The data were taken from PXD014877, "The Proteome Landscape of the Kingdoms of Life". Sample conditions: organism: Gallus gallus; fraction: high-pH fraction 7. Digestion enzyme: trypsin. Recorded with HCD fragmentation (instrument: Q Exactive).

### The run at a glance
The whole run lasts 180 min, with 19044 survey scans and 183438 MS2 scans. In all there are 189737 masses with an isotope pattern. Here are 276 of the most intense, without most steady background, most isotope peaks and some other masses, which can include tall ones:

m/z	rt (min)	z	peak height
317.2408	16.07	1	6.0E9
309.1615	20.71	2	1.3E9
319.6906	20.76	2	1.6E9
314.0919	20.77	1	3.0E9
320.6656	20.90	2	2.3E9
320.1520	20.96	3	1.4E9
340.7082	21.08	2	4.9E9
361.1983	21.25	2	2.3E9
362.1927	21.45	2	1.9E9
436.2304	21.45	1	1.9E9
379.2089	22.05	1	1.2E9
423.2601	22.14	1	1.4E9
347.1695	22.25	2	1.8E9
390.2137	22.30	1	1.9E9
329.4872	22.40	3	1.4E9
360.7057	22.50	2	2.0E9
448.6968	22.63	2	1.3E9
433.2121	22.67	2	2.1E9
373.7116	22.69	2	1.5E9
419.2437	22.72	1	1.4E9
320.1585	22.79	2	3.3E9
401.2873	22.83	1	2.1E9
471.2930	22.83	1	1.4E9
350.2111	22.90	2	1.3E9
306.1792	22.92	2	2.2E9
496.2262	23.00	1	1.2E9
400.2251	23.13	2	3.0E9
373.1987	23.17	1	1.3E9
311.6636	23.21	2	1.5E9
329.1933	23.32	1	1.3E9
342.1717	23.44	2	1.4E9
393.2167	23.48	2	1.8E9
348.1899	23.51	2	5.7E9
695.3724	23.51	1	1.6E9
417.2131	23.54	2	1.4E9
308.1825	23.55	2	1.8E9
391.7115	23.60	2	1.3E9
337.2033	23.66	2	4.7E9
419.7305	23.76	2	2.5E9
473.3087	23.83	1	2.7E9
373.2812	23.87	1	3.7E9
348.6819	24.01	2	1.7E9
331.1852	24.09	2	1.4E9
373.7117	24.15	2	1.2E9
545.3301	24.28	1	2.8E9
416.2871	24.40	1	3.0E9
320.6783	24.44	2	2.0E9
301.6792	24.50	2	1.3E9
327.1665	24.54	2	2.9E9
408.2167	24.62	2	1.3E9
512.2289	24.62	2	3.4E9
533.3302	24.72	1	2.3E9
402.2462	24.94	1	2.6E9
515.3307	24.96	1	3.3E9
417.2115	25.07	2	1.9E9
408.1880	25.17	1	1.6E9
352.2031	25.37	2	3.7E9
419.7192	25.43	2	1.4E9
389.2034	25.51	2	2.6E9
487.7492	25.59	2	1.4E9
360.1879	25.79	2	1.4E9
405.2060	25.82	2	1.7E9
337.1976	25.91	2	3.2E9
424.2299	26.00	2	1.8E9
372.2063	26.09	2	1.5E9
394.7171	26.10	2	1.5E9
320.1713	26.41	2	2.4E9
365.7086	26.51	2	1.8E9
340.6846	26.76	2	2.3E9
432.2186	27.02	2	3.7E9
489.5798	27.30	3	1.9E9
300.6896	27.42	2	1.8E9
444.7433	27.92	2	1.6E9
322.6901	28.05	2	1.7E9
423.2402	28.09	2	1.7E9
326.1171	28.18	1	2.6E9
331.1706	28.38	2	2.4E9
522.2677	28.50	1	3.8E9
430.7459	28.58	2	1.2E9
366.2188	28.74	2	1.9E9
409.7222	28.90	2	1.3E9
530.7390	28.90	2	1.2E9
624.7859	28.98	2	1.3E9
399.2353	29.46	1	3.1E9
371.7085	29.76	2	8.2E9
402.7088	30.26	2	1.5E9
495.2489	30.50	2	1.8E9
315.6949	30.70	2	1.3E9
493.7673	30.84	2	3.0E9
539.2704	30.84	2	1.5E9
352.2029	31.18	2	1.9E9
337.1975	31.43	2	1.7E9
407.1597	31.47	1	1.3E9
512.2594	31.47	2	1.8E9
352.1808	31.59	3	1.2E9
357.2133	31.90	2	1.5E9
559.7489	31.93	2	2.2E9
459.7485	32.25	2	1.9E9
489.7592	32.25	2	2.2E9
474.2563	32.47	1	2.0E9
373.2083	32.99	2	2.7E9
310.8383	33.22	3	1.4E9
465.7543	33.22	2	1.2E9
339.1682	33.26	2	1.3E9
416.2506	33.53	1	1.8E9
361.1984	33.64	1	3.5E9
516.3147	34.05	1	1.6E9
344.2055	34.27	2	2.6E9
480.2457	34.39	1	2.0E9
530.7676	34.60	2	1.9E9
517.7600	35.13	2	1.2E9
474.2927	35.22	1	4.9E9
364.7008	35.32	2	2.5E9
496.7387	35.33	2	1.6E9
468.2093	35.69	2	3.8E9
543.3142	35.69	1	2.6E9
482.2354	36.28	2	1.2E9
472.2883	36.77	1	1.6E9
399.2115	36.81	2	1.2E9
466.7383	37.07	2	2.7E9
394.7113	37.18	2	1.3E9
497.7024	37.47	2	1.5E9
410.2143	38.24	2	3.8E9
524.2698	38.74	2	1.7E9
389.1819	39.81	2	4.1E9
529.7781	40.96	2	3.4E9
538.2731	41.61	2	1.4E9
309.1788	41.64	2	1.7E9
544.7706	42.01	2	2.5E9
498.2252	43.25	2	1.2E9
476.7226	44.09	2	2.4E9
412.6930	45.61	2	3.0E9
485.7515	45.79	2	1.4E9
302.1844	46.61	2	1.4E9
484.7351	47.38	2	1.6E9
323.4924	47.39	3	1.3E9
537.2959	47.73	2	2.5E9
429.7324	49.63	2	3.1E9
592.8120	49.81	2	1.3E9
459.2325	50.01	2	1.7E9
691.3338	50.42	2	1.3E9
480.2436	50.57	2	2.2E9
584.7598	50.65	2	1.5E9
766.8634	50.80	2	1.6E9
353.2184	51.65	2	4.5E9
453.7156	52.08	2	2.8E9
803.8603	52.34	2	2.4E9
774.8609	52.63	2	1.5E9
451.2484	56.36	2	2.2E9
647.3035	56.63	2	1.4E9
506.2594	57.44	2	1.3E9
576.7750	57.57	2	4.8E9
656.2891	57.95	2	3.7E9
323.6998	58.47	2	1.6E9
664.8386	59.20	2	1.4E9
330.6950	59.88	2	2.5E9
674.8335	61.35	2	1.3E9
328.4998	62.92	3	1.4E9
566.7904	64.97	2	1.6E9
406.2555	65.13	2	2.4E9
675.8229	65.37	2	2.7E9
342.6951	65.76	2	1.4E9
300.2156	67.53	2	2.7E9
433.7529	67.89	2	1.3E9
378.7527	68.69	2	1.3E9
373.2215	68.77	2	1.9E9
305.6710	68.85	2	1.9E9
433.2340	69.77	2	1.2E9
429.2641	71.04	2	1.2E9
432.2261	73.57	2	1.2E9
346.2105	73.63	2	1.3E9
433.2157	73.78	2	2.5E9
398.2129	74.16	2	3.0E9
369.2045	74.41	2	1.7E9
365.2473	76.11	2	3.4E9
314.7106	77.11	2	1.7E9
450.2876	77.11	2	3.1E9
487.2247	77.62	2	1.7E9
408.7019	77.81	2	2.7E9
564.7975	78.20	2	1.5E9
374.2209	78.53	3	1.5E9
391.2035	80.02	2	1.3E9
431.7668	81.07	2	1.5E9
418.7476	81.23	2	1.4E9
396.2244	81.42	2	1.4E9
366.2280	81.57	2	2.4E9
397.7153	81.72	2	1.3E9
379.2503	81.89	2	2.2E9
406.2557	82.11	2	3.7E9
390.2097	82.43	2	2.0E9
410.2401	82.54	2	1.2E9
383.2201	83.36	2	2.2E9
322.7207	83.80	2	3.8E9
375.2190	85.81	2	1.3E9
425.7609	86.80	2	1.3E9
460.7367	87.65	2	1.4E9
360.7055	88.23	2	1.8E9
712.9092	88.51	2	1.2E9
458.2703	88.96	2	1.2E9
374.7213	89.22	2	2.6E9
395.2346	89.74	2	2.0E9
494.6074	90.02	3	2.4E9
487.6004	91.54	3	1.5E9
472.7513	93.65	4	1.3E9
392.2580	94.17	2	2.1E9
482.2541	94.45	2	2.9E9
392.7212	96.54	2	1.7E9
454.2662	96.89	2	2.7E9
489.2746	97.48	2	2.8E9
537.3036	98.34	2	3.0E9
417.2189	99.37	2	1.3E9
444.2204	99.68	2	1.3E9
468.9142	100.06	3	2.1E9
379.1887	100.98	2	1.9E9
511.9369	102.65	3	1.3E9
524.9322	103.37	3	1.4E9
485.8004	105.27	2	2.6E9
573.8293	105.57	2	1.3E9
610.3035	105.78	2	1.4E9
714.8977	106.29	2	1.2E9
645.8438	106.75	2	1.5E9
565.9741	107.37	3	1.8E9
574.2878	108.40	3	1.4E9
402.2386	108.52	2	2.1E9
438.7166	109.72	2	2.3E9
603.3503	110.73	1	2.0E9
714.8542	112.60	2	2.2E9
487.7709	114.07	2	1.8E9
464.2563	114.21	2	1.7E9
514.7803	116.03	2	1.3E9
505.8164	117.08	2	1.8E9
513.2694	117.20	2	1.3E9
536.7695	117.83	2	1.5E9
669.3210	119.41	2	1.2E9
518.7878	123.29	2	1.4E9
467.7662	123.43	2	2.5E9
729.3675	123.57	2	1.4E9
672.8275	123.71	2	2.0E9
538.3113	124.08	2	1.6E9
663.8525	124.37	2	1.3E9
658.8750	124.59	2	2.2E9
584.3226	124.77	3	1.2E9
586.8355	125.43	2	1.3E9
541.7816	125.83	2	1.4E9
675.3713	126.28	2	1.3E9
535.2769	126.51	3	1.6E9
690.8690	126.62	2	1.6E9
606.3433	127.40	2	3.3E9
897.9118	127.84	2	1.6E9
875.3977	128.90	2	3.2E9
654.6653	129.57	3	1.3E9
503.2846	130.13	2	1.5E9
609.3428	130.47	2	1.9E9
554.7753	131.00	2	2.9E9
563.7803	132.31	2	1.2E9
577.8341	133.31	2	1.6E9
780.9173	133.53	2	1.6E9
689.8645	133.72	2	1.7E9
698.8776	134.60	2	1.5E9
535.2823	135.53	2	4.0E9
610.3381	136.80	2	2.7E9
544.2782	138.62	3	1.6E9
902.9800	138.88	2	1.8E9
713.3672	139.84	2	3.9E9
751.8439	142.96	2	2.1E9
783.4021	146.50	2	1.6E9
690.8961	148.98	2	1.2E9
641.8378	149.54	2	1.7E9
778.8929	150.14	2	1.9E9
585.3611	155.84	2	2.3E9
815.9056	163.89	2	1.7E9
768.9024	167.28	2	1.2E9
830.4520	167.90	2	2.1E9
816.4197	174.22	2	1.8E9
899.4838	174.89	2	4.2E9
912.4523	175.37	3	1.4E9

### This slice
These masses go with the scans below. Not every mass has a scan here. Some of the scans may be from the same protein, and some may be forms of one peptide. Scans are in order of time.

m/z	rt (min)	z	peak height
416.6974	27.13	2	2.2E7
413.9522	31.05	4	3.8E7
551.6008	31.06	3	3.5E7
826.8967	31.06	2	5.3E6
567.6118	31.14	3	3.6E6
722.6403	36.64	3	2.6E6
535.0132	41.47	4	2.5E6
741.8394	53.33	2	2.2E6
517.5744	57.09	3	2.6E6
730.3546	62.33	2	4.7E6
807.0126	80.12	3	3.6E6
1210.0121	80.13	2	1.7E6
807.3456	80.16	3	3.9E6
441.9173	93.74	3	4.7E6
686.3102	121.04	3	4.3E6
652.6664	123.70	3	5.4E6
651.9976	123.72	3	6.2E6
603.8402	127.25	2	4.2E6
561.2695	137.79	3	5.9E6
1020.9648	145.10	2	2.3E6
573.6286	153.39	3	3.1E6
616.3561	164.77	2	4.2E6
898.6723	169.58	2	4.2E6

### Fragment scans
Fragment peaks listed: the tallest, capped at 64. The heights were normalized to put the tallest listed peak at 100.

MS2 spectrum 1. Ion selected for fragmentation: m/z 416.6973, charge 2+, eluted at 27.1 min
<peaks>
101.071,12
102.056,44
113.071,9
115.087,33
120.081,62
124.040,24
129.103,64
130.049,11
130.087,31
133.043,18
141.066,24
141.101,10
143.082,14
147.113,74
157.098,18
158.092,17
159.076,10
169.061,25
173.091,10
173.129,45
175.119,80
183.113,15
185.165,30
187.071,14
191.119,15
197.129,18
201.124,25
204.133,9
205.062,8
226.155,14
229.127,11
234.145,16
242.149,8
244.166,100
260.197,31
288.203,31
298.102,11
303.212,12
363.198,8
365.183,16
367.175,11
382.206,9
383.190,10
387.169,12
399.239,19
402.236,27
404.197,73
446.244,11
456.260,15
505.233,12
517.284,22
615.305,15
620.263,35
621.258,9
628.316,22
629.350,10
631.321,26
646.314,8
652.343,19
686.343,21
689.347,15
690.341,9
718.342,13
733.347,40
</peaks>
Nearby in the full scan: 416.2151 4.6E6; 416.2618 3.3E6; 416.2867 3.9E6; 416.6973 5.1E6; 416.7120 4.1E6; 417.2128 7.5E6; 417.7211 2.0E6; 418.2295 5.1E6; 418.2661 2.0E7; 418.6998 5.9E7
Peak annotations:
147.113,y_1 +K
244.166,y_2 +P
404.197,y_3 +C(+57.02)
517.284,y_4 +I
187.071,b_2 +EG
129.103,y_1-18
130.087,y_1-17
226.155,y_2-18
387.169,y_3-17
628.316,y_5-18
169.061,b_2-18
298.102,b_3-18
102.056,a_1
159.076,a_2
133.043,immonium C(cam)
Rank 1: EGEIC(+57.02)PK
Assignment confidence: good
From: R3H domain and coiled-coil containing 1 (R3HCC1, A0A8V0ZIZ7)

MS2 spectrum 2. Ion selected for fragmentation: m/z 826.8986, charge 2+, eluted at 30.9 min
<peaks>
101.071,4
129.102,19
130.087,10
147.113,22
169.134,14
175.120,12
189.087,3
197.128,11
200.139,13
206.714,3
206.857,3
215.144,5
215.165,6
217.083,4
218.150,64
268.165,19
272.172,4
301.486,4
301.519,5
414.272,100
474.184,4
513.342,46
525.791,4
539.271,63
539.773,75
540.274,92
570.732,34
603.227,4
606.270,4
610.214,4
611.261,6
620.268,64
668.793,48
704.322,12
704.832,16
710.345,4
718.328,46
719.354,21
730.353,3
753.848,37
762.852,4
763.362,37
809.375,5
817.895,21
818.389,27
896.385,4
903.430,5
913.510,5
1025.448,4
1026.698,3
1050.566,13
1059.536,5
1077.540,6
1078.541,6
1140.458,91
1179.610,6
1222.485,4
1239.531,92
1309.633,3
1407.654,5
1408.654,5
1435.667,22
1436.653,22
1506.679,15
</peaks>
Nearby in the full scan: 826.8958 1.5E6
Peak annotations:
147.113,y_1 +K
218.150,y_2 +A
414.272,y_4 +PV
513.342,y_5 +V
913.510,y_8 +RED
1050.566,y_9 +H
525.791,y_9(2+)
1179.610,y_10 +E
217.083,b_2 +SE
474.184,b_4 +QE
603.227,b_5 +E
896.385,b_7 +HR
1140.458,b_9 +ED
570.732,b_9(2+)
1239.531,b_10 +V
620.268,b_10(2+)
668.793,b_11(2+) +P
1435.667,b_12 +V
718.328,b_12(2+)
1506.679,b_13 +A
753.848,b_13(2+)
129.102,y_1-18
130.087,y_1-17
200.139,y_2-18
710.345,y_12-17(2+)
1222.485,b_10-17
611.261,b_10-18(2+)
189.087,a_2
1407.654,a_12
817.895,precursor-18(2+)
818.389,precursor-17(2+)
169.134,VP-28 internal
197.128,VP internal
268.165,PVA internal
101.071,immonium Q
1408.654,a_12 M+1
Rank 1: SEQEEHREDVPVAK
Assignment confidence: firm
From: R3H domain and coiled-coil containing 1 (R3HCC1, A0A8V0ZIZ7)

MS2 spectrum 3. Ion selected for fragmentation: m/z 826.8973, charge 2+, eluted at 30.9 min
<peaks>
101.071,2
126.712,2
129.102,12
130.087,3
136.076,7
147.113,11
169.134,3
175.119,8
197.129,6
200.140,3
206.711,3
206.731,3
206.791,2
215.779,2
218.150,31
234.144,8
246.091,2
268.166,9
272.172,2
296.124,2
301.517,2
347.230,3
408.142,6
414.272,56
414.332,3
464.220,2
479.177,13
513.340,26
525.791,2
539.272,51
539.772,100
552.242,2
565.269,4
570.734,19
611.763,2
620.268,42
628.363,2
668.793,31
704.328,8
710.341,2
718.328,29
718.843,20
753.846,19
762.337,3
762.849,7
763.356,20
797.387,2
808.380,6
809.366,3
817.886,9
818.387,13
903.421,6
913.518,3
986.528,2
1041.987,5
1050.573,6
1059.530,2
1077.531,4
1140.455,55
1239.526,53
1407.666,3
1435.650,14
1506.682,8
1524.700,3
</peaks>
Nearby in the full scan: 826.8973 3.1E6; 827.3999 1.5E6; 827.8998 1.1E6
Same precursor as scan 2 and at about the same time. Recurring here: that scan's b_13(2+), y_1, y_2, y_4, y_5, y_8, y_9 and y_9(2+).
Peak annotations:
147.113,y_1 +K
218.150,y_2 +A
414.272,y_4 +PV
513.340,y_5 +V
628.363,y_6 +D
913.518,y_8 +RE
1050.573,y_9 +H
525.791,y_9(2+)
1140.455,b_9
570.734,b_9(2+)
1239.526,b_10 +V
620.268,b_10(2+)
668.793,b_11(2+) +P
1435.650,b_12 +V
718.328,b_12(2+)
1506.682,b_13 +A
753.846,b_13(2+)
129.102,y_1-18
130.087,y_1-17
200.140,y_2-18
710.341,y_12-17(2+)
817.886,precursor-18(2+)
818.387,precursor-17(2+)
169.134,VP-28 internal
197.129,VP internal
268.166,PVA internal
101.071,immonium Q
Rank 1: SEQEEHREDVPVAK
Assignment confidence: firm
From: R3H domain and coiled-coil containing 1 (R3HCC1, A0A8V0ZIZ7)

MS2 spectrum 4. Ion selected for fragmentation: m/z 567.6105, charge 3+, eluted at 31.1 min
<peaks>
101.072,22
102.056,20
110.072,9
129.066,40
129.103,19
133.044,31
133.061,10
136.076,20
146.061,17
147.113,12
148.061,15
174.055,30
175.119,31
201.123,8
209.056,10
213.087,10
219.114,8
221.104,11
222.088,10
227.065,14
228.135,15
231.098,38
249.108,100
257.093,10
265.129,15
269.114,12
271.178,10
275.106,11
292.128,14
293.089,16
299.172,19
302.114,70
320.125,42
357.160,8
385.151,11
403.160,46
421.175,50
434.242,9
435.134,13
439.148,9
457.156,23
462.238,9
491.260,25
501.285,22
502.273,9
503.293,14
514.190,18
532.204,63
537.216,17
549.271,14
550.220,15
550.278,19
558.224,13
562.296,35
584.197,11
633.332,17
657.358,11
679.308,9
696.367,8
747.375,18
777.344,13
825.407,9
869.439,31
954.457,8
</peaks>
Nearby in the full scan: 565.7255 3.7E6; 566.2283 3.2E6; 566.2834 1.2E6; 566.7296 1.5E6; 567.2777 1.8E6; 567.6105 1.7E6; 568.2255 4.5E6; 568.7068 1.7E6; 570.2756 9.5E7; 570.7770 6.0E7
Peak annotations:
175.119,y_1 +R
491.260,y_4 +TQS
562.296,y_5 +A
633.332,y_6 +A
747.375,y_7 +N
696.367,b_6
825.407,b_7 +E
954.457,b_8 +E
101.072,immonium Q
102.056,immonium E
Rank 1: LPK(+57.02)GDQEENAATQSR
Assignment confidence: speculative
From: R3H domain and coiled-coil containing 1 (R3HCC1, A0A8V0ZIZ7), if the peptide is right

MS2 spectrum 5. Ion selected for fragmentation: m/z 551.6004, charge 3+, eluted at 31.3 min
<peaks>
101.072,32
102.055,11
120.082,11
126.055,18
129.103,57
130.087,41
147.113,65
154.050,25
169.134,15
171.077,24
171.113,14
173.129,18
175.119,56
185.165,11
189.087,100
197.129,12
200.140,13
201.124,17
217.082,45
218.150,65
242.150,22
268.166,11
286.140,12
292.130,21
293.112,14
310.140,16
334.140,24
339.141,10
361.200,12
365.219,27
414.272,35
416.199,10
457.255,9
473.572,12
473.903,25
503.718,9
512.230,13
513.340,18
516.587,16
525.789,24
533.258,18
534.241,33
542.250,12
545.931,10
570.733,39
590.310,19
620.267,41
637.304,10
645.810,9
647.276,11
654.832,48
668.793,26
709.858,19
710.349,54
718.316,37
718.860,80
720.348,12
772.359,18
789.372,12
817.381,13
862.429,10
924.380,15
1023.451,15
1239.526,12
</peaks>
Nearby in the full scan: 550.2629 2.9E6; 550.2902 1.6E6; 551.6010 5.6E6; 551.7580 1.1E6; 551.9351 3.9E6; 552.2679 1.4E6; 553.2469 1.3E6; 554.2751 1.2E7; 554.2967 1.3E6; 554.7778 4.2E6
The same neutral mass as scan 3, at another charge and at about the same time. The peaks in common include that scan's b_10, b_10(2+), b_11(2+), y_1, y_2, y_4, y_5 and y_9(2+).
Peak annotations:
147.113,y_1 +K
218.150,y_2 +A
414.272,y_4 +PV
513.340,y_5 +V
457.255,y_8(2+) +RED
525.789,y_9(2+) +H
590.310,y_10(2+) +E
654.832,y_11(2+) +E
718.860,y_12(2+) +Q
217.082,b_2 +SE
570.733,b_9(2+)
1239.526,b_10 +V
620.267,b_10(2+)
668.793,b_11(2+) +P
129.103,y_1-18
130.087,y_1-17
200.140,y_2-18
201.124,y_2-17
709.858,y_12-18(2+)
710.349,y_12-17(2+)
189.087,a_2
545.931,precursor-17(3+)
169.134,VP-28 internal
171.113,VA internal
197.129,VP internal
268.166,PVA internal
101.072,immonium Q
102.055,immonium E
Rank 1: SEQEEHREDVPVAK
Assignment confidence: firm
From: R3H domain and coiled-coil containing 1 (R3HCC1, A0A8V0ZIZ7)

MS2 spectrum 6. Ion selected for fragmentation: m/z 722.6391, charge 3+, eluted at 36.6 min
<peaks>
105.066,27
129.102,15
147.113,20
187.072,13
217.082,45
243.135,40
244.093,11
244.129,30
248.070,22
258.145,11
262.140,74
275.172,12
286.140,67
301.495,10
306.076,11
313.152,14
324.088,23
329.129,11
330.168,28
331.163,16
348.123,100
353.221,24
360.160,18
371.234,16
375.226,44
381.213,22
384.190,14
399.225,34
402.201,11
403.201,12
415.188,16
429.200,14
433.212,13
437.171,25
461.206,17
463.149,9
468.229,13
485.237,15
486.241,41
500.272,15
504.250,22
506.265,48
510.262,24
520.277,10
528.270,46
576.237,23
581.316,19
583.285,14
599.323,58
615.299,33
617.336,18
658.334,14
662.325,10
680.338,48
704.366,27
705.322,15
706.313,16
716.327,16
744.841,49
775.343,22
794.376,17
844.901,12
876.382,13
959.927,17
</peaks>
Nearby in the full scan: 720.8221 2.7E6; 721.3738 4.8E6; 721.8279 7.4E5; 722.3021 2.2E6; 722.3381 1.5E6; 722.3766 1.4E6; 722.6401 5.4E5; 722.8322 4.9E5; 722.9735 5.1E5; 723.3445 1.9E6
Peak annotations:
147.113,y_1 +K
275.172,y_2 +Q
775.343,y_6
876.382,y_7 +T
716.327,y_12(2+)
744.841,y_13(2+) +G
794.376,y_14(2+) +V
844.901,y_15(2+) +T
959.927,y_17(2+) +DD
248.070,b_2 +SC(+57.02)
129.102,y_1-18
258.145,y_2-17
Rank 1: SC(+57.02)DDTVGPEGSK(+57.02)TPC(+57.02)QDQK
Assignment confidence: speculative
From: R3H domain and coiled-coil containing 1 (R3HCC1, A0A8V0ZIZ7), if the peptide is right

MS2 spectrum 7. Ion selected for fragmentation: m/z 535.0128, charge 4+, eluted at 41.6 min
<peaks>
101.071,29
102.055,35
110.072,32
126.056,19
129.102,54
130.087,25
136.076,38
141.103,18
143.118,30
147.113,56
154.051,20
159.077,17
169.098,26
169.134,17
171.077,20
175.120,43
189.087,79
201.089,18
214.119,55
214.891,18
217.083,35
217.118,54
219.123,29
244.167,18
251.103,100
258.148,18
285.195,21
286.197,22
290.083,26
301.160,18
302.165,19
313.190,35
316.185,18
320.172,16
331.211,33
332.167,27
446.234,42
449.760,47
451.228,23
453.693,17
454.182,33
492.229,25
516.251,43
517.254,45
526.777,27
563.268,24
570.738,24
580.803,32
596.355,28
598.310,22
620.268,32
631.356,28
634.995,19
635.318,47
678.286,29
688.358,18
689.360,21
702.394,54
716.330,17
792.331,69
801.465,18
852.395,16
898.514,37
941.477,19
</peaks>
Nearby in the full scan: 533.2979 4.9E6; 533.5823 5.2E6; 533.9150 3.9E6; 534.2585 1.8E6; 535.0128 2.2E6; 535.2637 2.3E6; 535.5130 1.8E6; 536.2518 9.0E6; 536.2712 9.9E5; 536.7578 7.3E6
Compared with scan 2, the neutral mass is about 484.24 Da heavier. Shared peaks include scan 2's b_2, b_9(2+) and b_10(2+). Shifted by that mass: scan 2's y_1 to 631.356 (y_5 here), y_2 to 702.394 (y_6 here), y_4 to 898.514 (y_8 here).
Peak annotations:
175.120,y_1 +R
331.211,y_3 +GV
446.234,y_4 +D
631.356,y_5 +K(+57.02)
316.185,y_5(2+)
702.394,y_6 +A
801.465,y_7 +V
898.514,y_8 +P
449.760,y_8(2+)
598.310,y_15(3+)
217.083,b_2 +SE
570.738,b_9(2+)
620.268,b_10(2+) +V
189.087,a_2
101.071,immonium Q
102.055,immonium E
110.072,immonium H
Rank 1: SEQEEHREDVPVAK(+57.02)DGVR
Assignment confidence: good
From: R3H domain and coiled-coil containing 1 (R3HCC1, A0A8V0ZIZ7)

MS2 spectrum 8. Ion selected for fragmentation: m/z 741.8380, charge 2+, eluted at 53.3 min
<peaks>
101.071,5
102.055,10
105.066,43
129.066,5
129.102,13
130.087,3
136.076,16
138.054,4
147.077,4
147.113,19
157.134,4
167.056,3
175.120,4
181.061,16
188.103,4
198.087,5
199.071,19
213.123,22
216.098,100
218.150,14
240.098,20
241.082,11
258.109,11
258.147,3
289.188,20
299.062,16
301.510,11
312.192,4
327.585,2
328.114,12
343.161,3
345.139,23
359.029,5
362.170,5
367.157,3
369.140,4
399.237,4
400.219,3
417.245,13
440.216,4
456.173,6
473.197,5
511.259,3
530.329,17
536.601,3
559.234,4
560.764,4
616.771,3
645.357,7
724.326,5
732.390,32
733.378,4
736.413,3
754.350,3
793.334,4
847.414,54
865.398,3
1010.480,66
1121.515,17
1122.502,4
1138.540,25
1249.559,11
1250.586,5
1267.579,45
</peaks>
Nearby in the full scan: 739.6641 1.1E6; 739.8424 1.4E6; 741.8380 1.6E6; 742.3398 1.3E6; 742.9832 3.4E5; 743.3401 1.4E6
Peak annotations:
147.113,y_1 +K
218.150,y_2 +A
289.188,y_3 +A
417.245,y_4 +Q
530.329,y_5 +L
645.357,y_6 +D
732.390,y_7 +S
847.414,y_8 +D
1010.480,y_9 +Y
1138.540,y_10 +Q
1267.579,y_11 +E
216.098,b_2 +SQ
345.139,b_3 +E
473.197,b_4 +Q
129.102,y_1-18
130.087,y_1-17
399.237,y_4-18
400.219,y_4-17
1121.515,y_10-17
560.764,y_10-18(2+)
1249.559,y_11-18
198.087,b_2-18
199.071,b_2-17
328.114,b_3-17
456.173,b_4-17
188.103,a_2
240.098,QE-18 internal
258.109,QE internal
101.071,immonium Q
102.055,immonium E
136.076,immonium Y
Rank 1: SQEQYDSDLQAAK
Assignment confidence: firm
From: Pericentrin (PCNT, A0A8V0YQC6)

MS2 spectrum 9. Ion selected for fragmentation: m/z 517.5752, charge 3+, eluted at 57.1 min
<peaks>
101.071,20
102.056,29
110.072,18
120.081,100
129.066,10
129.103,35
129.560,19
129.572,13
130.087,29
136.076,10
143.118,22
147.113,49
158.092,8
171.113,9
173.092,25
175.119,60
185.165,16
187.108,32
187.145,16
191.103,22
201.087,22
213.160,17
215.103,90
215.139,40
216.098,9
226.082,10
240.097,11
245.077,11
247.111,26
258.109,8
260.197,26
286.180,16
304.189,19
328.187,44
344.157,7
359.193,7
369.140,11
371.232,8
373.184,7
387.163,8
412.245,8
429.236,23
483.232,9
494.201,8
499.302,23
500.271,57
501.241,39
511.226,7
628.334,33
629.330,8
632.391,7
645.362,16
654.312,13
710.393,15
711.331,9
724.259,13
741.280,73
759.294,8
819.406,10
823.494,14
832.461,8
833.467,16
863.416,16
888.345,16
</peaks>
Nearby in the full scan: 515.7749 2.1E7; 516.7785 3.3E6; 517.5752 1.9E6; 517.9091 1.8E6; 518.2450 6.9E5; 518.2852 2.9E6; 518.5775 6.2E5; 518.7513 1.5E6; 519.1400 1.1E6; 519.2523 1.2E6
Peak annotations:
147.113,y_1 +K
260.197,y_2 +I
645.362,y_5 +QQE
654.312,y_10(2+)
711.331,y_11(2+) +N
759.294,b_6
129.103,y_1-18
130.087,y_1-17
371.232,y_3-18
500.271,y_4-17
628.334,y_5-17
226.082,b_2-18
511.226,b_4-18
741.280,b_6-18
888.345,b_7-18
102.056,a_1
216.098,a_2
387.163,RDD internal
101.071,immonium Q
120.081,immonium F
Rank 1: ENERDDFQQEIK
Assignment confidence: good
From: Pericentrin (PCNT, A0A8V0YQC6)

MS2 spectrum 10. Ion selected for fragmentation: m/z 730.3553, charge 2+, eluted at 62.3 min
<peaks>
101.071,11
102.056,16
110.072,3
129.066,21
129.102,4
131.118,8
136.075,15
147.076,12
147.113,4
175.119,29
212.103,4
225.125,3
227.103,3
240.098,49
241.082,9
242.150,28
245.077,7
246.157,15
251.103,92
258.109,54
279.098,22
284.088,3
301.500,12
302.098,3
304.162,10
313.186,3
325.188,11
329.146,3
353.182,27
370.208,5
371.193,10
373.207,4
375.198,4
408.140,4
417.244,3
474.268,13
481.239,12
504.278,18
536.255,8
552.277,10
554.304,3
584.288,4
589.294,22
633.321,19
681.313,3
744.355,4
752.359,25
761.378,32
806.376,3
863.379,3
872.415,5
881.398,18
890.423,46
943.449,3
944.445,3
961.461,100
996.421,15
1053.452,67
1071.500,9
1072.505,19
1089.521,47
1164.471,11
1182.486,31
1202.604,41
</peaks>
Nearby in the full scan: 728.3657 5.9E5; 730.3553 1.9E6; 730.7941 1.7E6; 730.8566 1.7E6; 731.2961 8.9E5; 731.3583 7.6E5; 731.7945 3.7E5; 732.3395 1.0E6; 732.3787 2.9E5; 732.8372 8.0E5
Peak annotations:
175.119,y_1 +R
304.162,y_2 +E
417.244,y_3 +L
504.278,y_4 +S
633.321,y_5 +E
761.378,y_6 +Q
890.423,y_7 +E
961.461,y_8 +A
481.239,y_8(2+)
1089.521,y_9 +Q
1202.604,y_10 +L
258.109,b_2 +EQ
371.193,b_3 +L
744.355,y_6-17
872.415,y_7-18
943.449,y_8-18
1071.500,y_9-18
536.255,y_9-18(2+)
240.098,b_2-18
241.082,b_2-17
353.182,b_3-18
552.277,b_5-18
102.056,a_1
242.150,QL internal
313.186,LQA internal
329.146,QAE internal
370.208,QLQ internal
101.071,immonium Q
944.445,y_8-18 M+1
Rank 1: EQLQAEQESLER
Assignment confidence: firm
From: Pericentrin (PCNT, A0A8V0YQC6)

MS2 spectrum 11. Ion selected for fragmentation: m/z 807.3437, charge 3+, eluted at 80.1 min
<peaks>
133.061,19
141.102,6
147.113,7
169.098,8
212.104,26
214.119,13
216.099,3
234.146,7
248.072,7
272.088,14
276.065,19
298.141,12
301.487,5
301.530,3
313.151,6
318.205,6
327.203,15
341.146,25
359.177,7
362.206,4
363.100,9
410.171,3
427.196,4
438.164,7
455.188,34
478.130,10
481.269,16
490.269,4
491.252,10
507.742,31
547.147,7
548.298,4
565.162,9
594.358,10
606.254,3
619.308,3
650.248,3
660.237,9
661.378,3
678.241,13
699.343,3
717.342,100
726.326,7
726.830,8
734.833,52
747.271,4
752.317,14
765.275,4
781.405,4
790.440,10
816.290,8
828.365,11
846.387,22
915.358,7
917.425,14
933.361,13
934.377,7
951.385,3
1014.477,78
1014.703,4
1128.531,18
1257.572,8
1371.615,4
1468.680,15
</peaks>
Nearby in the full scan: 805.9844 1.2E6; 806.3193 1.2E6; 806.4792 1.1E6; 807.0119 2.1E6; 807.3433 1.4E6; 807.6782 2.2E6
Peak annotations:
147.113,y_1 +K
234.146,y_2 +S
362.206,y_3 +Q
491.252,y_4 +E
717.342,y_6 +PE
359.177,y_6(2+)
846.387,y_7 +E
917.425,y_8 +A
1014.477,y_9 +P
507.742,y_9(2+)
1128.531,y_10 +N
1257.572,y_11 +E
1371.615,y_12 +N
1468.680,y_13 +P
734.833,y_13(2+)
276.065,b_2 +DC(+57.02)
363.100,b_3 +S
478.130,b_4 +D
565.162,b_5 +S
678.241,b_6 +L
765.275,b_7 +S
951.385,b_9 +SV
699.343,y_6-18
828.365,y_7-18
726.326,y_13-17(2+)
547.147,b_5-18
660.237,b_6-18
747.271,b_7-18
933.361,b_9-18
248.072,a_2
650.248,a_6
141.102,PA-28 internal
169.098,PA internal
212.104,PN internal
216.099,QS internal
298.141,PAE internal
341.146,PNE internal
455.188,PNEN internal
726.830,y_13-17(2+) M+1
Rank 1: DC(+57.02)SDSLSSVPNENPAEPEEQSK picked at isotope +1
Assignment confidence: firm
From: R3H domain and coiled-coil containing 1 (R3HCC1, A0A8V0ZIZ7)

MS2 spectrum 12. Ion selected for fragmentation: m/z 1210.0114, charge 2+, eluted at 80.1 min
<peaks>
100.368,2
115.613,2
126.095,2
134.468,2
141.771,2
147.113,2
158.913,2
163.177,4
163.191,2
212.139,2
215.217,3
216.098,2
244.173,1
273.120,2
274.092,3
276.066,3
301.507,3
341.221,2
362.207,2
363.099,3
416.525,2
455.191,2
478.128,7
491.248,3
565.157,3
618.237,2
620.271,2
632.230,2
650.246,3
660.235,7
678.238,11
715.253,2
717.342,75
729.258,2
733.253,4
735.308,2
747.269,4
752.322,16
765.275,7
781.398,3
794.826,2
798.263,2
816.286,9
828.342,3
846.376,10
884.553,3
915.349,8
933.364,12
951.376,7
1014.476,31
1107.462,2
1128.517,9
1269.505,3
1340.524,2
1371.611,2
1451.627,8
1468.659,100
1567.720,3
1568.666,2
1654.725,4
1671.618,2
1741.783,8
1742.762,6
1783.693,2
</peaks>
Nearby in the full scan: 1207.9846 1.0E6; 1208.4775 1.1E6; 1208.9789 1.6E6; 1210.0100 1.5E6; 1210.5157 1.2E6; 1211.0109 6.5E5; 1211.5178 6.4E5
Peak annotations:
147.113,y_1 +K
362.207,y_3 +QS
491.248,y_4 +E
717.342,y_6 +PE
846.376,y_7 +E
1014.476,y_9 +PA
1128.517,y_10 +N
1371.611,y_12 +NE
1468.659,y_13 +P
1567.720,y_14 +V
1741.783,y_16 +SS
276.066,b_2 +DC(+57.02)
363.099,b_3 +S
478.128,b_4 +D
565.157,b_5 +S
678.238,b_6 +L
765.275,b_7 +S
951.376,b_9 +SV
620.271,y_11-18(2+)
1451.627,y_13-17
660.235,b_6-18
747.269,b_7-18
933.364,b_9-18
650.246,a_6
216.098,QS internal
455.191,PNEN internal
Rank 1: DC(+57.02)SDSLSSVPNENPAEPEEQSK
Assignment confidence: firm
From: R3H domain and coiled-coil containing 1 (R3HCC1, A0A8V0ZIZ7)

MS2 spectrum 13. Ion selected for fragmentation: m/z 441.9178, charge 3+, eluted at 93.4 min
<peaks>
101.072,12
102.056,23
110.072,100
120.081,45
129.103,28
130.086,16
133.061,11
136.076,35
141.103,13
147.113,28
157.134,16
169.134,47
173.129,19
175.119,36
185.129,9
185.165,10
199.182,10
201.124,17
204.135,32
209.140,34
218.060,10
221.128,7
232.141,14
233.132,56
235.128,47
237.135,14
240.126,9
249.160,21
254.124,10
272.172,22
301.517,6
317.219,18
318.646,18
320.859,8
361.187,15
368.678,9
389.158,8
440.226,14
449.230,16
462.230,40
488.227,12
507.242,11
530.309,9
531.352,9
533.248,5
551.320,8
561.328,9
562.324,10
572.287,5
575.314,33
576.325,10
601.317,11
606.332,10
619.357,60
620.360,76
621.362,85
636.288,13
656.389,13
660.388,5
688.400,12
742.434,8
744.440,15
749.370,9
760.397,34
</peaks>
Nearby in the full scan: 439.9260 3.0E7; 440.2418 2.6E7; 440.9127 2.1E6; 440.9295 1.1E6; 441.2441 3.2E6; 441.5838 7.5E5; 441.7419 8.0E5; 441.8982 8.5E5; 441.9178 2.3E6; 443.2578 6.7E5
Peak annotations:
175.119,y_1 +R
530.309,y_4 +LQN
760.397,y_6 +TE
449.230,y_7(2+) +H
562.324,y_9(2+) +LL
201.124,b_2 +LS
575.314,b_10(2+)
440.226,y_7-18(2+)
173.129,a_2
101.072,immonium Q
102.056,immonium E
110.072,immonium H
Rank 1: LSLLHTELQNR
Assignment confidence: tentative
From: Pericentrin (PCNT, A0A8V0YQC6), if the peptide is right

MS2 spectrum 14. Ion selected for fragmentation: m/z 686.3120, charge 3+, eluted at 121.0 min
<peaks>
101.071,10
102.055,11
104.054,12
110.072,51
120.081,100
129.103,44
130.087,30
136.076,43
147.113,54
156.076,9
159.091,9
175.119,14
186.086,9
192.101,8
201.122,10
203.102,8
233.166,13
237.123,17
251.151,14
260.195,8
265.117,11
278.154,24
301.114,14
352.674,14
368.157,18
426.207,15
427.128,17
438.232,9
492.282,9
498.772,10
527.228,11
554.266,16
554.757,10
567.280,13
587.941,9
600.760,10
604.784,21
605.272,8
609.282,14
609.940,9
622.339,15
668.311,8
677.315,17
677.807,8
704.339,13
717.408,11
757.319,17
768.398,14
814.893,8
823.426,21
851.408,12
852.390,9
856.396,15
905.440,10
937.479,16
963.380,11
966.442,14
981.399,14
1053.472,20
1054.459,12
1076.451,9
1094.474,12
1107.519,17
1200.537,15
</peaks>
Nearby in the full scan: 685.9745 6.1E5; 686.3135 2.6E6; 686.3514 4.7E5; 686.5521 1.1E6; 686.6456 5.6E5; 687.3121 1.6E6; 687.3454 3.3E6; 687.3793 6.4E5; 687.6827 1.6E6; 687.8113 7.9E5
Peak annotations:
147.113,y_1 +K
438.232,y_4 +SGF
567.280,y_5 +E
704.339,y_6 +H
352.674,y_6(2+)
851.408,y_7 +F
426.207,y_7(2+)
966.442,y_8 +D
1053.472,y_9 +S
527.228,y_9(2+)
1200.537,y_10 +F
600.760,y_10(2+)
609.282,y_15(3+)
368.157,b_3 +TEH
757.319,b_6 +LM(+15.99)E
856.396,b_7 +V
129.103,y_1-18
130.087,y_1-17
203.102,a_2
251.151,HL internal
102.055,immonium E
104.054,immonium M
110.072,immonium H
120.081,immonium F
Rank 1: TEHLM(+15.99)EVFSDFHESGFK picked at isotope +1
Assignment confidence: firm
From: R3H domain and coiled-coil containing 1 (R3HCC1, A0A8V0ZIZ7)

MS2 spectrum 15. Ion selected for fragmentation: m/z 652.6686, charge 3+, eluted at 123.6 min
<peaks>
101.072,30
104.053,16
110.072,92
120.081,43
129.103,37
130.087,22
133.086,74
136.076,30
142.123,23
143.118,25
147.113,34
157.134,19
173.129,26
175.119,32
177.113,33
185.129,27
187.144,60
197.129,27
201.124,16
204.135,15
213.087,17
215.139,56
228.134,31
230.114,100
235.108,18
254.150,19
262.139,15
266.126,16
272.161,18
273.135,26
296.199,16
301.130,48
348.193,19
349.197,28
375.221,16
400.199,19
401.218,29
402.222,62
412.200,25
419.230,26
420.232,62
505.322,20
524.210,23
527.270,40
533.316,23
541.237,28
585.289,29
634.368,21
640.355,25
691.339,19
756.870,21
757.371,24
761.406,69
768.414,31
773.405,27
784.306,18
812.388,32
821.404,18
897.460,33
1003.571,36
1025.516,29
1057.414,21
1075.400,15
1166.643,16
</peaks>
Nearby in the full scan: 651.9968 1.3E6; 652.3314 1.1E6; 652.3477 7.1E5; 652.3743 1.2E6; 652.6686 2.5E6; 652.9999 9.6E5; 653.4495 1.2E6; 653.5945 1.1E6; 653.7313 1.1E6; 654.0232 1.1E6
Peak annotations:
175.119,y_1 +R
527.270,y_4 +SQH
640.355,y_5 +L
768.414,y_6 +Q
897.460,y_7 +E
1025.516,y_8 +Q
756.870,y_12(2+)
215.139,b_2 +LT
812.388,y_13-17(2+)
197.129,b_2-18
296.199,b_3-18
187.144,a_2
101.072,immonium Q
104.053,immonium M
110.072,immonium H
757.371,y_12(2+) M+1
Rank 1: LTVQMNELQEQLSQHR picked at isotope +2
Assignment confidence: firm
From: Pericentrin (PCNT, A0A8V0YQC6)

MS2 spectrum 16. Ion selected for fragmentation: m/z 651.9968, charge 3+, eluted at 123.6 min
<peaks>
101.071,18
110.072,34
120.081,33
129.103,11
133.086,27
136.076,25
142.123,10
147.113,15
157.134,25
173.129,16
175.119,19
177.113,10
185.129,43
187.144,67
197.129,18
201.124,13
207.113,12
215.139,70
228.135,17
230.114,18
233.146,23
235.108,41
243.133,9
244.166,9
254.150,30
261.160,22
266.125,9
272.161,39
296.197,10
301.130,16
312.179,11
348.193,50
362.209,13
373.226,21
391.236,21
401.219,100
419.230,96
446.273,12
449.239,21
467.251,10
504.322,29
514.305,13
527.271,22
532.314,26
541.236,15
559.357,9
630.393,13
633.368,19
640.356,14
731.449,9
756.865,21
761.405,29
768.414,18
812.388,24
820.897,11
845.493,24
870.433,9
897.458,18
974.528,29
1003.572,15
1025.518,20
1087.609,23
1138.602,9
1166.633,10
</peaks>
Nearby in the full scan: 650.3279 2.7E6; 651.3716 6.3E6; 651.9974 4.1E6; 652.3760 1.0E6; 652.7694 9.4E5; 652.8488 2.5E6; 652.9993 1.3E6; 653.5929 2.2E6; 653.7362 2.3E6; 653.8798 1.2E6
Peak annotations:
175.119,y_1 +R
312.179,y_2 +H
527.271,y_4 +SQ
640.356,y_5 +L
768.414,y_6 +Q
897.458,y_7 +E
1025.518,y_8 +Q
1138.602,y_9 +L
756.865,y_12(2+) +MNE
820.897,y_13(2+) +Q
870.433,y_14(2+) +V
215.139,b_2 +LT
812.388,y_13-17(2+)
197.129,b_2-18
296.197,b_3-18
187.144,a_2
101.071,immonium Q
110.072,immonium H
Rank 1: LTVQMNELQEQLSQHR
Assignment confidence: firm
From: Pericentrin (PCNT, A0A8V0YQC6)
Another precursor seems to contribute: TLLENTAITIGR/2 at m/z 651.37, with y_4 446.273, y_5 559.357, y_6 630.393, y_7 731.449, y_8 845.493, y_9 974.528, y_10 1087.609

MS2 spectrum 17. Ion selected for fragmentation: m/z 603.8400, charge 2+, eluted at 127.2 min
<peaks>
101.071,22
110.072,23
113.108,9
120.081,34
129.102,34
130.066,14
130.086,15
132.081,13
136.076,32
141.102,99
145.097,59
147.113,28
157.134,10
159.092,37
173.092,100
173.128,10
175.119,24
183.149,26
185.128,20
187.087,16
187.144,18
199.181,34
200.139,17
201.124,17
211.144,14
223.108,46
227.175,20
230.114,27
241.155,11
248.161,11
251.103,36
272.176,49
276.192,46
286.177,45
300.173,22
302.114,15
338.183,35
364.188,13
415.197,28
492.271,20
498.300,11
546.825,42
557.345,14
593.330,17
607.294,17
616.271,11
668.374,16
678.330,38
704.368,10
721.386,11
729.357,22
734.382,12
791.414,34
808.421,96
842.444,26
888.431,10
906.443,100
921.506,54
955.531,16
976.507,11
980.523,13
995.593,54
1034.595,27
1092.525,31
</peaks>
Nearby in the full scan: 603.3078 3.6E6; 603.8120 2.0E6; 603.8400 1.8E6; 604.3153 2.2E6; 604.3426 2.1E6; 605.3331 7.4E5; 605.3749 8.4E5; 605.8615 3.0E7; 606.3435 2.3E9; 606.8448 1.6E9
Peak annotations:
147.113,y_1 +K
593.330,y_5
721.386,y_6 +Q
808.421,y_7 +S
921.506,y_8 +L
1034.595,y_9 +L
173.092,b_2 +TA
286.177,b_3 +L
129.102,y_1-18
130.086,y_1-17
704.368,y_6-17
145.097,a_2
101.071,immonium Q
120.081,immonium F
Rank 1: TALLSQFEAVK
Assignment confidence: firm
From: Pericentrin (PCNT, A0A8V0YQC6)

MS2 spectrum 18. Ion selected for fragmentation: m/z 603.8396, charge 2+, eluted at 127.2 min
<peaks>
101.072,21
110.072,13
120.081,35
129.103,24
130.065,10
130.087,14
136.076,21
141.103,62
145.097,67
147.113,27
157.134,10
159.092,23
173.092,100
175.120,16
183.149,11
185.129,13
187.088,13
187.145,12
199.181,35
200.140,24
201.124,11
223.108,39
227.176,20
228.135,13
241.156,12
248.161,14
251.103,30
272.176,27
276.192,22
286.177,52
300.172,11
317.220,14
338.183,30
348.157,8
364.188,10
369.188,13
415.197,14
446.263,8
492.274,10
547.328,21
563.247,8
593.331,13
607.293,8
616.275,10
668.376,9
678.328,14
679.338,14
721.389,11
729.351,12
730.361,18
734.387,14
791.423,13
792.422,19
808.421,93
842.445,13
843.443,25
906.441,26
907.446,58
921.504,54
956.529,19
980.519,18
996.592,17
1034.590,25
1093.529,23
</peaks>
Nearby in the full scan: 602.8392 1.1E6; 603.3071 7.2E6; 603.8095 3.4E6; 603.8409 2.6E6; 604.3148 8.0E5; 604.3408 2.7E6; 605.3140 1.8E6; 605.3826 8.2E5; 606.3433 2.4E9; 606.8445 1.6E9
Same precursor as scan 17 and at about the same time. Shared peaks include scan 17's b_2, b_3, y_1, y_5, y_6, y_7, y_8 and y_9.
Peak annotations:
147.113,y_1 +K
317.220,y_3 +AV
446.263,y_4 +E
593.331,y_5 +F
721.389,y_6 +Q
808.421,y_7 +S
921.504,y_8 +L
1034.590,y_9 +L
173.092,b_2 +TA
286.177,b_3 +L
129.103,y_1-18
130.087,y_1-17
145.097,a_2
348.157,FEA internal
101.072,immonium Q
120.081,immonium F
Rank 1: TALLSQFEAVK
Assignment confidence: firm
From: Pericentrin (PCNT, A0A8V0YQC6)

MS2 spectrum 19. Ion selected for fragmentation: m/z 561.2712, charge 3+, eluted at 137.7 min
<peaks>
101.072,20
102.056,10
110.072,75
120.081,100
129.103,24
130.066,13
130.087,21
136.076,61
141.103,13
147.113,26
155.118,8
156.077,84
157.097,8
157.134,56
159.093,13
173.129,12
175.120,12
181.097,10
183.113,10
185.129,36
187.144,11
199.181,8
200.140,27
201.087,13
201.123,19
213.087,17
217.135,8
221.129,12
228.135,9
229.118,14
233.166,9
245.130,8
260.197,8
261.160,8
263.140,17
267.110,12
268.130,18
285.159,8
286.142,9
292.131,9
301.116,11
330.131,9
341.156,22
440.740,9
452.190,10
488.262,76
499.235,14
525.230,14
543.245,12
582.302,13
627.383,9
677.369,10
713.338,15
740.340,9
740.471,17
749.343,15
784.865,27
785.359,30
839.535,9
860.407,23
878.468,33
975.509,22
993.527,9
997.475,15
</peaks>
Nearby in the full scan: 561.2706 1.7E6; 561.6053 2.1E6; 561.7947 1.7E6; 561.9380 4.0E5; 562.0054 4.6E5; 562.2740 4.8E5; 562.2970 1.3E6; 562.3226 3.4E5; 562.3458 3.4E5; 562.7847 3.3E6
Peak annotations:
156.077,y_1 +H
341.156,y_3 +GQ
582.302,y_5 +LQ
713.338,y_6 +M
860.407,y_7 +F
997.475,y_8 +H
499.235,y_8(2+)
749.343,y_12(2+)
784.865,y_13(2+) +A
185.129,b_2 +IA
267.110,y_2-17
452.190,y_4-17
740.340,y_12-18(2+)
157.134,a_2
201.087,AE internal
217.135,ML-28 internal
245.130,ML internal
330.131,AEE internal
101.072,immonium Q
102.056,immonium E
110.072,immonium H
120.081,immonium F
785.359,y_13(2+) M+1
Rank 1: IAEELEHFMLQGQH
Assignment confidence: firm
From: R3H domain and coiled-coil containing 1 (R3HCC1, A0A8V0ZIZ7)

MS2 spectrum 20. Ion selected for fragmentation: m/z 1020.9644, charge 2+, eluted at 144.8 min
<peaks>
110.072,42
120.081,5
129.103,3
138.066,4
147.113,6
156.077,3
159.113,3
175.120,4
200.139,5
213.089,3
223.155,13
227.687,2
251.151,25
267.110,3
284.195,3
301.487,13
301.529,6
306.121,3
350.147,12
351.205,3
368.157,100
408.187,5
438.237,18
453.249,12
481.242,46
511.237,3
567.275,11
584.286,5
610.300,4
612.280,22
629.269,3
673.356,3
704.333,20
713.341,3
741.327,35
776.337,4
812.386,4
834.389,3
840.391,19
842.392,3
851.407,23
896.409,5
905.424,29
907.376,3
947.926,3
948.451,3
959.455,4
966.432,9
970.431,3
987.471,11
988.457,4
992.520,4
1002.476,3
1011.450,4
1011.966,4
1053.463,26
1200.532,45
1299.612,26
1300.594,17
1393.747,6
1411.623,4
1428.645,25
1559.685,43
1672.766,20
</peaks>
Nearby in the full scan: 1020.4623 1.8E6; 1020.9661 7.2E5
Peak annotations:
147.113,y_1 +K
351.205,y_3 +GF
438.237,y_4 +S
567.275,y_5 +E
704.333,y_6 +H
851.407,y_7 +F
966.432,y_8 +D
1053.463,y_9 +S
1200.532,y_10 +F
1299.612,y_11 +V
1428.645,y_12 +E
1559.685,y_13 +M
1672.766,y_14 +L
905.424,y_15(2+) +H
368.157,b_3 +TEH
481.242,b_4 +L
612.280,b_5 +M
741.327,b_6 +E
840.391,b_7 +V
987.471,b_8 +F
129.103,y_1-18
834.389,y_7-17
1411.623,y_12-17
896.409,y_15-18(2+)
213.089,b_2-18
350.147,b_3-18
453.249,a_4
584.286,a_5
1011.450,precursor-18(2+)
1011.966,precursor-17(2+)
223.155,HL-28 internal
251.151,HL internal
267.110,EH internal
511.237,EHLM internal
110.072,immonium H
120.081,immonium F
Rank 1: TEHLMEVFSDFHESGFK picked at isotope +1
Assignment confidence: firm
From: R3H domain and coiled-coil containing 1 (R3HCC1, A0A8V0ZIZ7)

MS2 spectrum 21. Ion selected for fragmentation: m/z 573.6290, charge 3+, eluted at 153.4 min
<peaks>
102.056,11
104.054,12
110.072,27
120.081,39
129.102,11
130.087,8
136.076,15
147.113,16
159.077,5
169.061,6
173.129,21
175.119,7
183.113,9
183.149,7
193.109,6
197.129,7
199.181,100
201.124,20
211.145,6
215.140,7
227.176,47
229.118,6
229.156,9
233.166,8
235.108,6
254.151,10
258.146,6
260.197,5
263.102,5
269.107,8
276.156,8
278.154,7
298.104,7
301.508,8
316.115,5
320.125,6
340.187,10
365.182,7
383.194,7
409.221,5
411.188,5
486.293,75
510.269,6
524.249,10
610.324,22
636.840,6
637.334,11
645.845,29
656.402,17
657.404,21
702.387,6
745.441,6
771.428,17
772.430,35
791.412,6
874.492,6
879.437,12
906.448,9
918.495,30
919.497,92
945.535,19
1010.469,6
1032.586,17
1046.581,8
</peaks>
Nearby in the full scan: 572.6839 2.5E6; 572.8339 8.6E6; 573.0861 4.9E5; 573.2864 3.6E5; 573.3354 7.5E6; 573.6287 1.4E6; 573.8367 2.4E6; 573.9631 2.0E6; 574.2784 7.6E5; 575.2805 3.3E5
Peak annotations:
147.113,y_1 +K
791.412,y_6
906.448,y_7 +D
510.269,y_8(2+) +L
610.324,y_10(2+) +SL
645.845,y_11(2+) +A
702.387,y_12(2+) +I
316.115,b_3 +EGE
129.102,y_1-18
130.087,y_1-17
524.249,y_4-17
637.334,y_5-17
636.840,y_11-18(2+)
169.061,b_2-18
298.104,b_3-18
411.188,b_4-18
102.056,a_1
159.077,a_2
110.072,immonium H
Rank 1: EGEIASLLDHLEQHK
Assignment confidence: firm
From: Pericentrin (PCNT, A0A8V0YQC6)
Another precursor seems to contribute: ILFDGIPLEK/2 at m/z 572.83, with b_2 227.176, y_2 276.156, y_4 486.293, y_6 656.402, y_7 771.428, y_8 918.495

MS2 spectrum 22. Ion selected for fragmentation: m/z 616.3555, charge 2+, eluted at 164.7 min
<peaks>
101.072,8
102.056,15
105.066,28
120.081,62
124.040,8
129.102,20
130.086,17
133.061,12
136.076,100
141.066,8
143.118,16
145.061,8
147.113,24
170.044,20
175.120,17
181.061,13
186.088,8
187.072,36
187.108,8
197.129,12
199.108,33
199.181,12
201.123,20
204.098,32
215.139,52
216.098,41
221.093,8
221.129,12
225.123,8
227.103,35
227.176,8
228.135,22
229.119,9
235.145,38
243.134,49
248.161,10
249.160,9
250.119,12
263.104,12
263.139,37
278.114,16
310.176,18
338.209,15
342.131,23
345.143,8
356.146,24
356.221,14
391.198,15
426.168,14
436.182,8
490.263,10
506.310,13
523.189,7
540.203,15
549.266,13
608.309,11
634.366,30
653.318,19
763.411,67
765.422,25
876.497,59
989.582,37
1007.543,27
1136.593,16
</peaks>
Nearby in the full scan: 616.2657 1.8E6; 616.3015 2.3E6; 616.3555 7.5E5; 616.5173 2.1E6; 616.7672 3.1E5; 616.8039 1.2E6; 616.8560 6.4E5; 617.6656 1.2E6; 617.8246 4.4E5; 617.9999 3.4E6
Peak annotations:
175.120,y_1 +R
506.310,y_4 +AFI
634.366,y_5 +Q
763.411,y_6 +E
876.497,y_7 +L
989.582,y_8 +L
243.134,b_2 +EL
356.221,b_3 +L
225.123,b_2-18
338.209,b_3-18
102.056,a_1
215.139,a_2
101.072,immonium Q
120.081,immonium F
Rank 1: ELLLEQAFIR
Assignment confidence: firm
From: Pericentrin (PCNT, A0A8V0YQC6)

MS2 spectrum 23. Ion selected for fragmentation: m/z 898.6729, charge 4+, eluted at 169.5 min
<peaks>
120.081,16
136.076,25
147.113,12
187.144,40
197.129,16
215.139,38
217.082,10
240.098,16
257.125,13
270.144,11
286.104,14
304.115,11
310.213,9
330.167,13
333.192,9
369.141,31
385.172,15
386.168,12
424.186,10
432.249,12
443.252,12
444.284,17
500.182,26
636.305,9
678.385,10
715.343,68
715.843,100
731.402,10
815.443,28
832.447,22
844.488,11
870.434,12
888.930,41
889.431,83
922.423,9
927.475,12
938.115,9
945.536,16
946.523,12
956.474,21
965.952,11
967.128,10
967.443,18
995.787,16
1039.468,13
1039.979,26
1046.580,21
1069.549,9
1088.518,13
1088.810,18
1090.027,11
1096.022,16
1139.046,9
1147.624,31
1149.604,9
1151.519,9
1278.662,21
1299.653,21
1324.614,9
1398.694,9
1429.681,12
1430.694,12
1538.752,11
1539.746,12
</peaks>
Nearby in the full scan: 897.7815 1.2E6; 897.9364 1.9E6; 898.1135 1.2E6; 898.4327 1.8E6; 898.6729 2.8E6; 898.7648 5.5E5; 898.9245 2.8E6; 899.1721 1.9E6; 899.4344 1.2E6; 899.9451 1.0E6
Peak annotations:
147.113,y_1 +K
444.284,y_4 +PSL
678.385,y_6 +FS
956.474,y_8 +YD
1069.549,y_9 +I
1299.653,y_11 +TE
1398.694,y_12 +V
870.434,y_15(2+) +FGH
1139.046,y_20(2+)
1324.614,y_24(2+)
995.787,y_27(3+) +SSY
215.139,b_2 +IT
443.252,b_4 +LD
197.129,b_2-18
310.213,b_3-18
187.144,a_2
330.167,TLD internal
120.081,immonium F
136.076,immonium Y
Rank 1: ITLDYSSYGDAQVHEGDFGHVTEIYDFSPSLK picked at isotope +1
Assignment confidence: good
From: R3H domain and coiled-coil containing 1 (R3HCC1, A0A8V0ZIZ7)

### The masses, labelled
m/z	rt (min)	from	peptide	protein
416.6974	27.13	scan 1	EGEIC(+57.02)PK	R3HCC1
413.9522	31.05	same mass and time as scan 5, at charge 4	SEQEEHREDVPVAK	R3HCC1
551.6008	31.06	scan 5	SEQEEHREDVPVAK	R3HCC1
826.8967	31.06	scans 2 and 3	SEQEEHREDVPVAK	R3HCC1
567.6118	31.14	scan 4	LPK(+57.02)GDQEENAATQSR (only a guess)	R3HCC1, if the peptide is right
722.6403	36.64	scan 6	SC(+57.02)DDTVGPEGSK(+57.02)TPC(+57.02)QDQK (only a guess)	R3HCC1, if the peptide is right
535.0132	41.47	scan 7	SEQEEHREDVPVAK(+57.02)DGVR	R3HCC1
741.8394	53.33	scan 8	SQEQYDSDLQAAK	PCNT
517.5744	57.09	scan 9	ENERDDFQQEIK	PCNT
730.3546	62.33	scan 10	EQLQAEQESLER	PCNT
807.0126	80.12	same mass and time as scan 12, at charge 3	DC(+57.02)SDSLSSVPNENPAEPEEQSK	R3HCC1
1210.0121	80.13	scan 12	DC(+57.02)SDSLSSVPNENPAEPEEQSK	R3HCC1
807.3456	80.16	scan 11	DC(+57.02)SDSLSSVPNENPAEPEEQSK picked at isotope +1	R3HCC1
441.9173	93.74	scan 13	LSLLHTELQNR (only a guess)	PCNT, if the peptide is right
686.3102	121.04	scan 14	TEHLM(+15.99)EVFSDFHESGFK picked at isotope +1	R3HCC1
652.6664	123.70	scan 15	LTVQMNELQEQLSQHR picked at isotope +2	PCNT
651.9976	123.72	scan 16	LTVQMNELQEQLSQHR	PCNT
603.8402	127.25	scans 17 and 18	TALLSQFEAVK	PCNT
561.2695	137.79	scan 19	IAEELEHFMLQGQH	R3HCC1
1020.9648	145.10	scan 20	TEHLMEVFSDFHESGFK picked at isotope +1	R3HCC1
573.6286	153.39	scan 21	EGEIASLLDHLEQHK	PCNT
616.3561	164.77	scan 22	ELLLEQAFIR	PCNT
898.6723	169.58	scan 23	ITLDYSSYGDAQVHEGDFGHVTEIYDFSPSLK picked at isotope +1	R3HCC1

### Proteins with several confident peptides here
- Scans 1, 2, 3, 5, 7, 11, 12, 14, 19, 20 and 23: 7 peptides of R3H domain and coiled-coil containing 1 (R3HCC1, A0A8V0ZIZ7). These scans cover residues 17-30, 167-173, 243-264, 388-405 and 464-512 of its 611 residues. Scans 4 and 6 may belong here too.
- Scans 8, 9, 10, 15, 16, 17, 18, 21 and 22: 7 peptides of Pericentrin (PCNT, A0A8V0YQC6). These scans cover residues 122-137, 1817-1829, 2142-2152, 2610-2621, 2768-2779, 2781-2795 and 3870-3879 of its 4344 residues. Scan 13 may belong here too.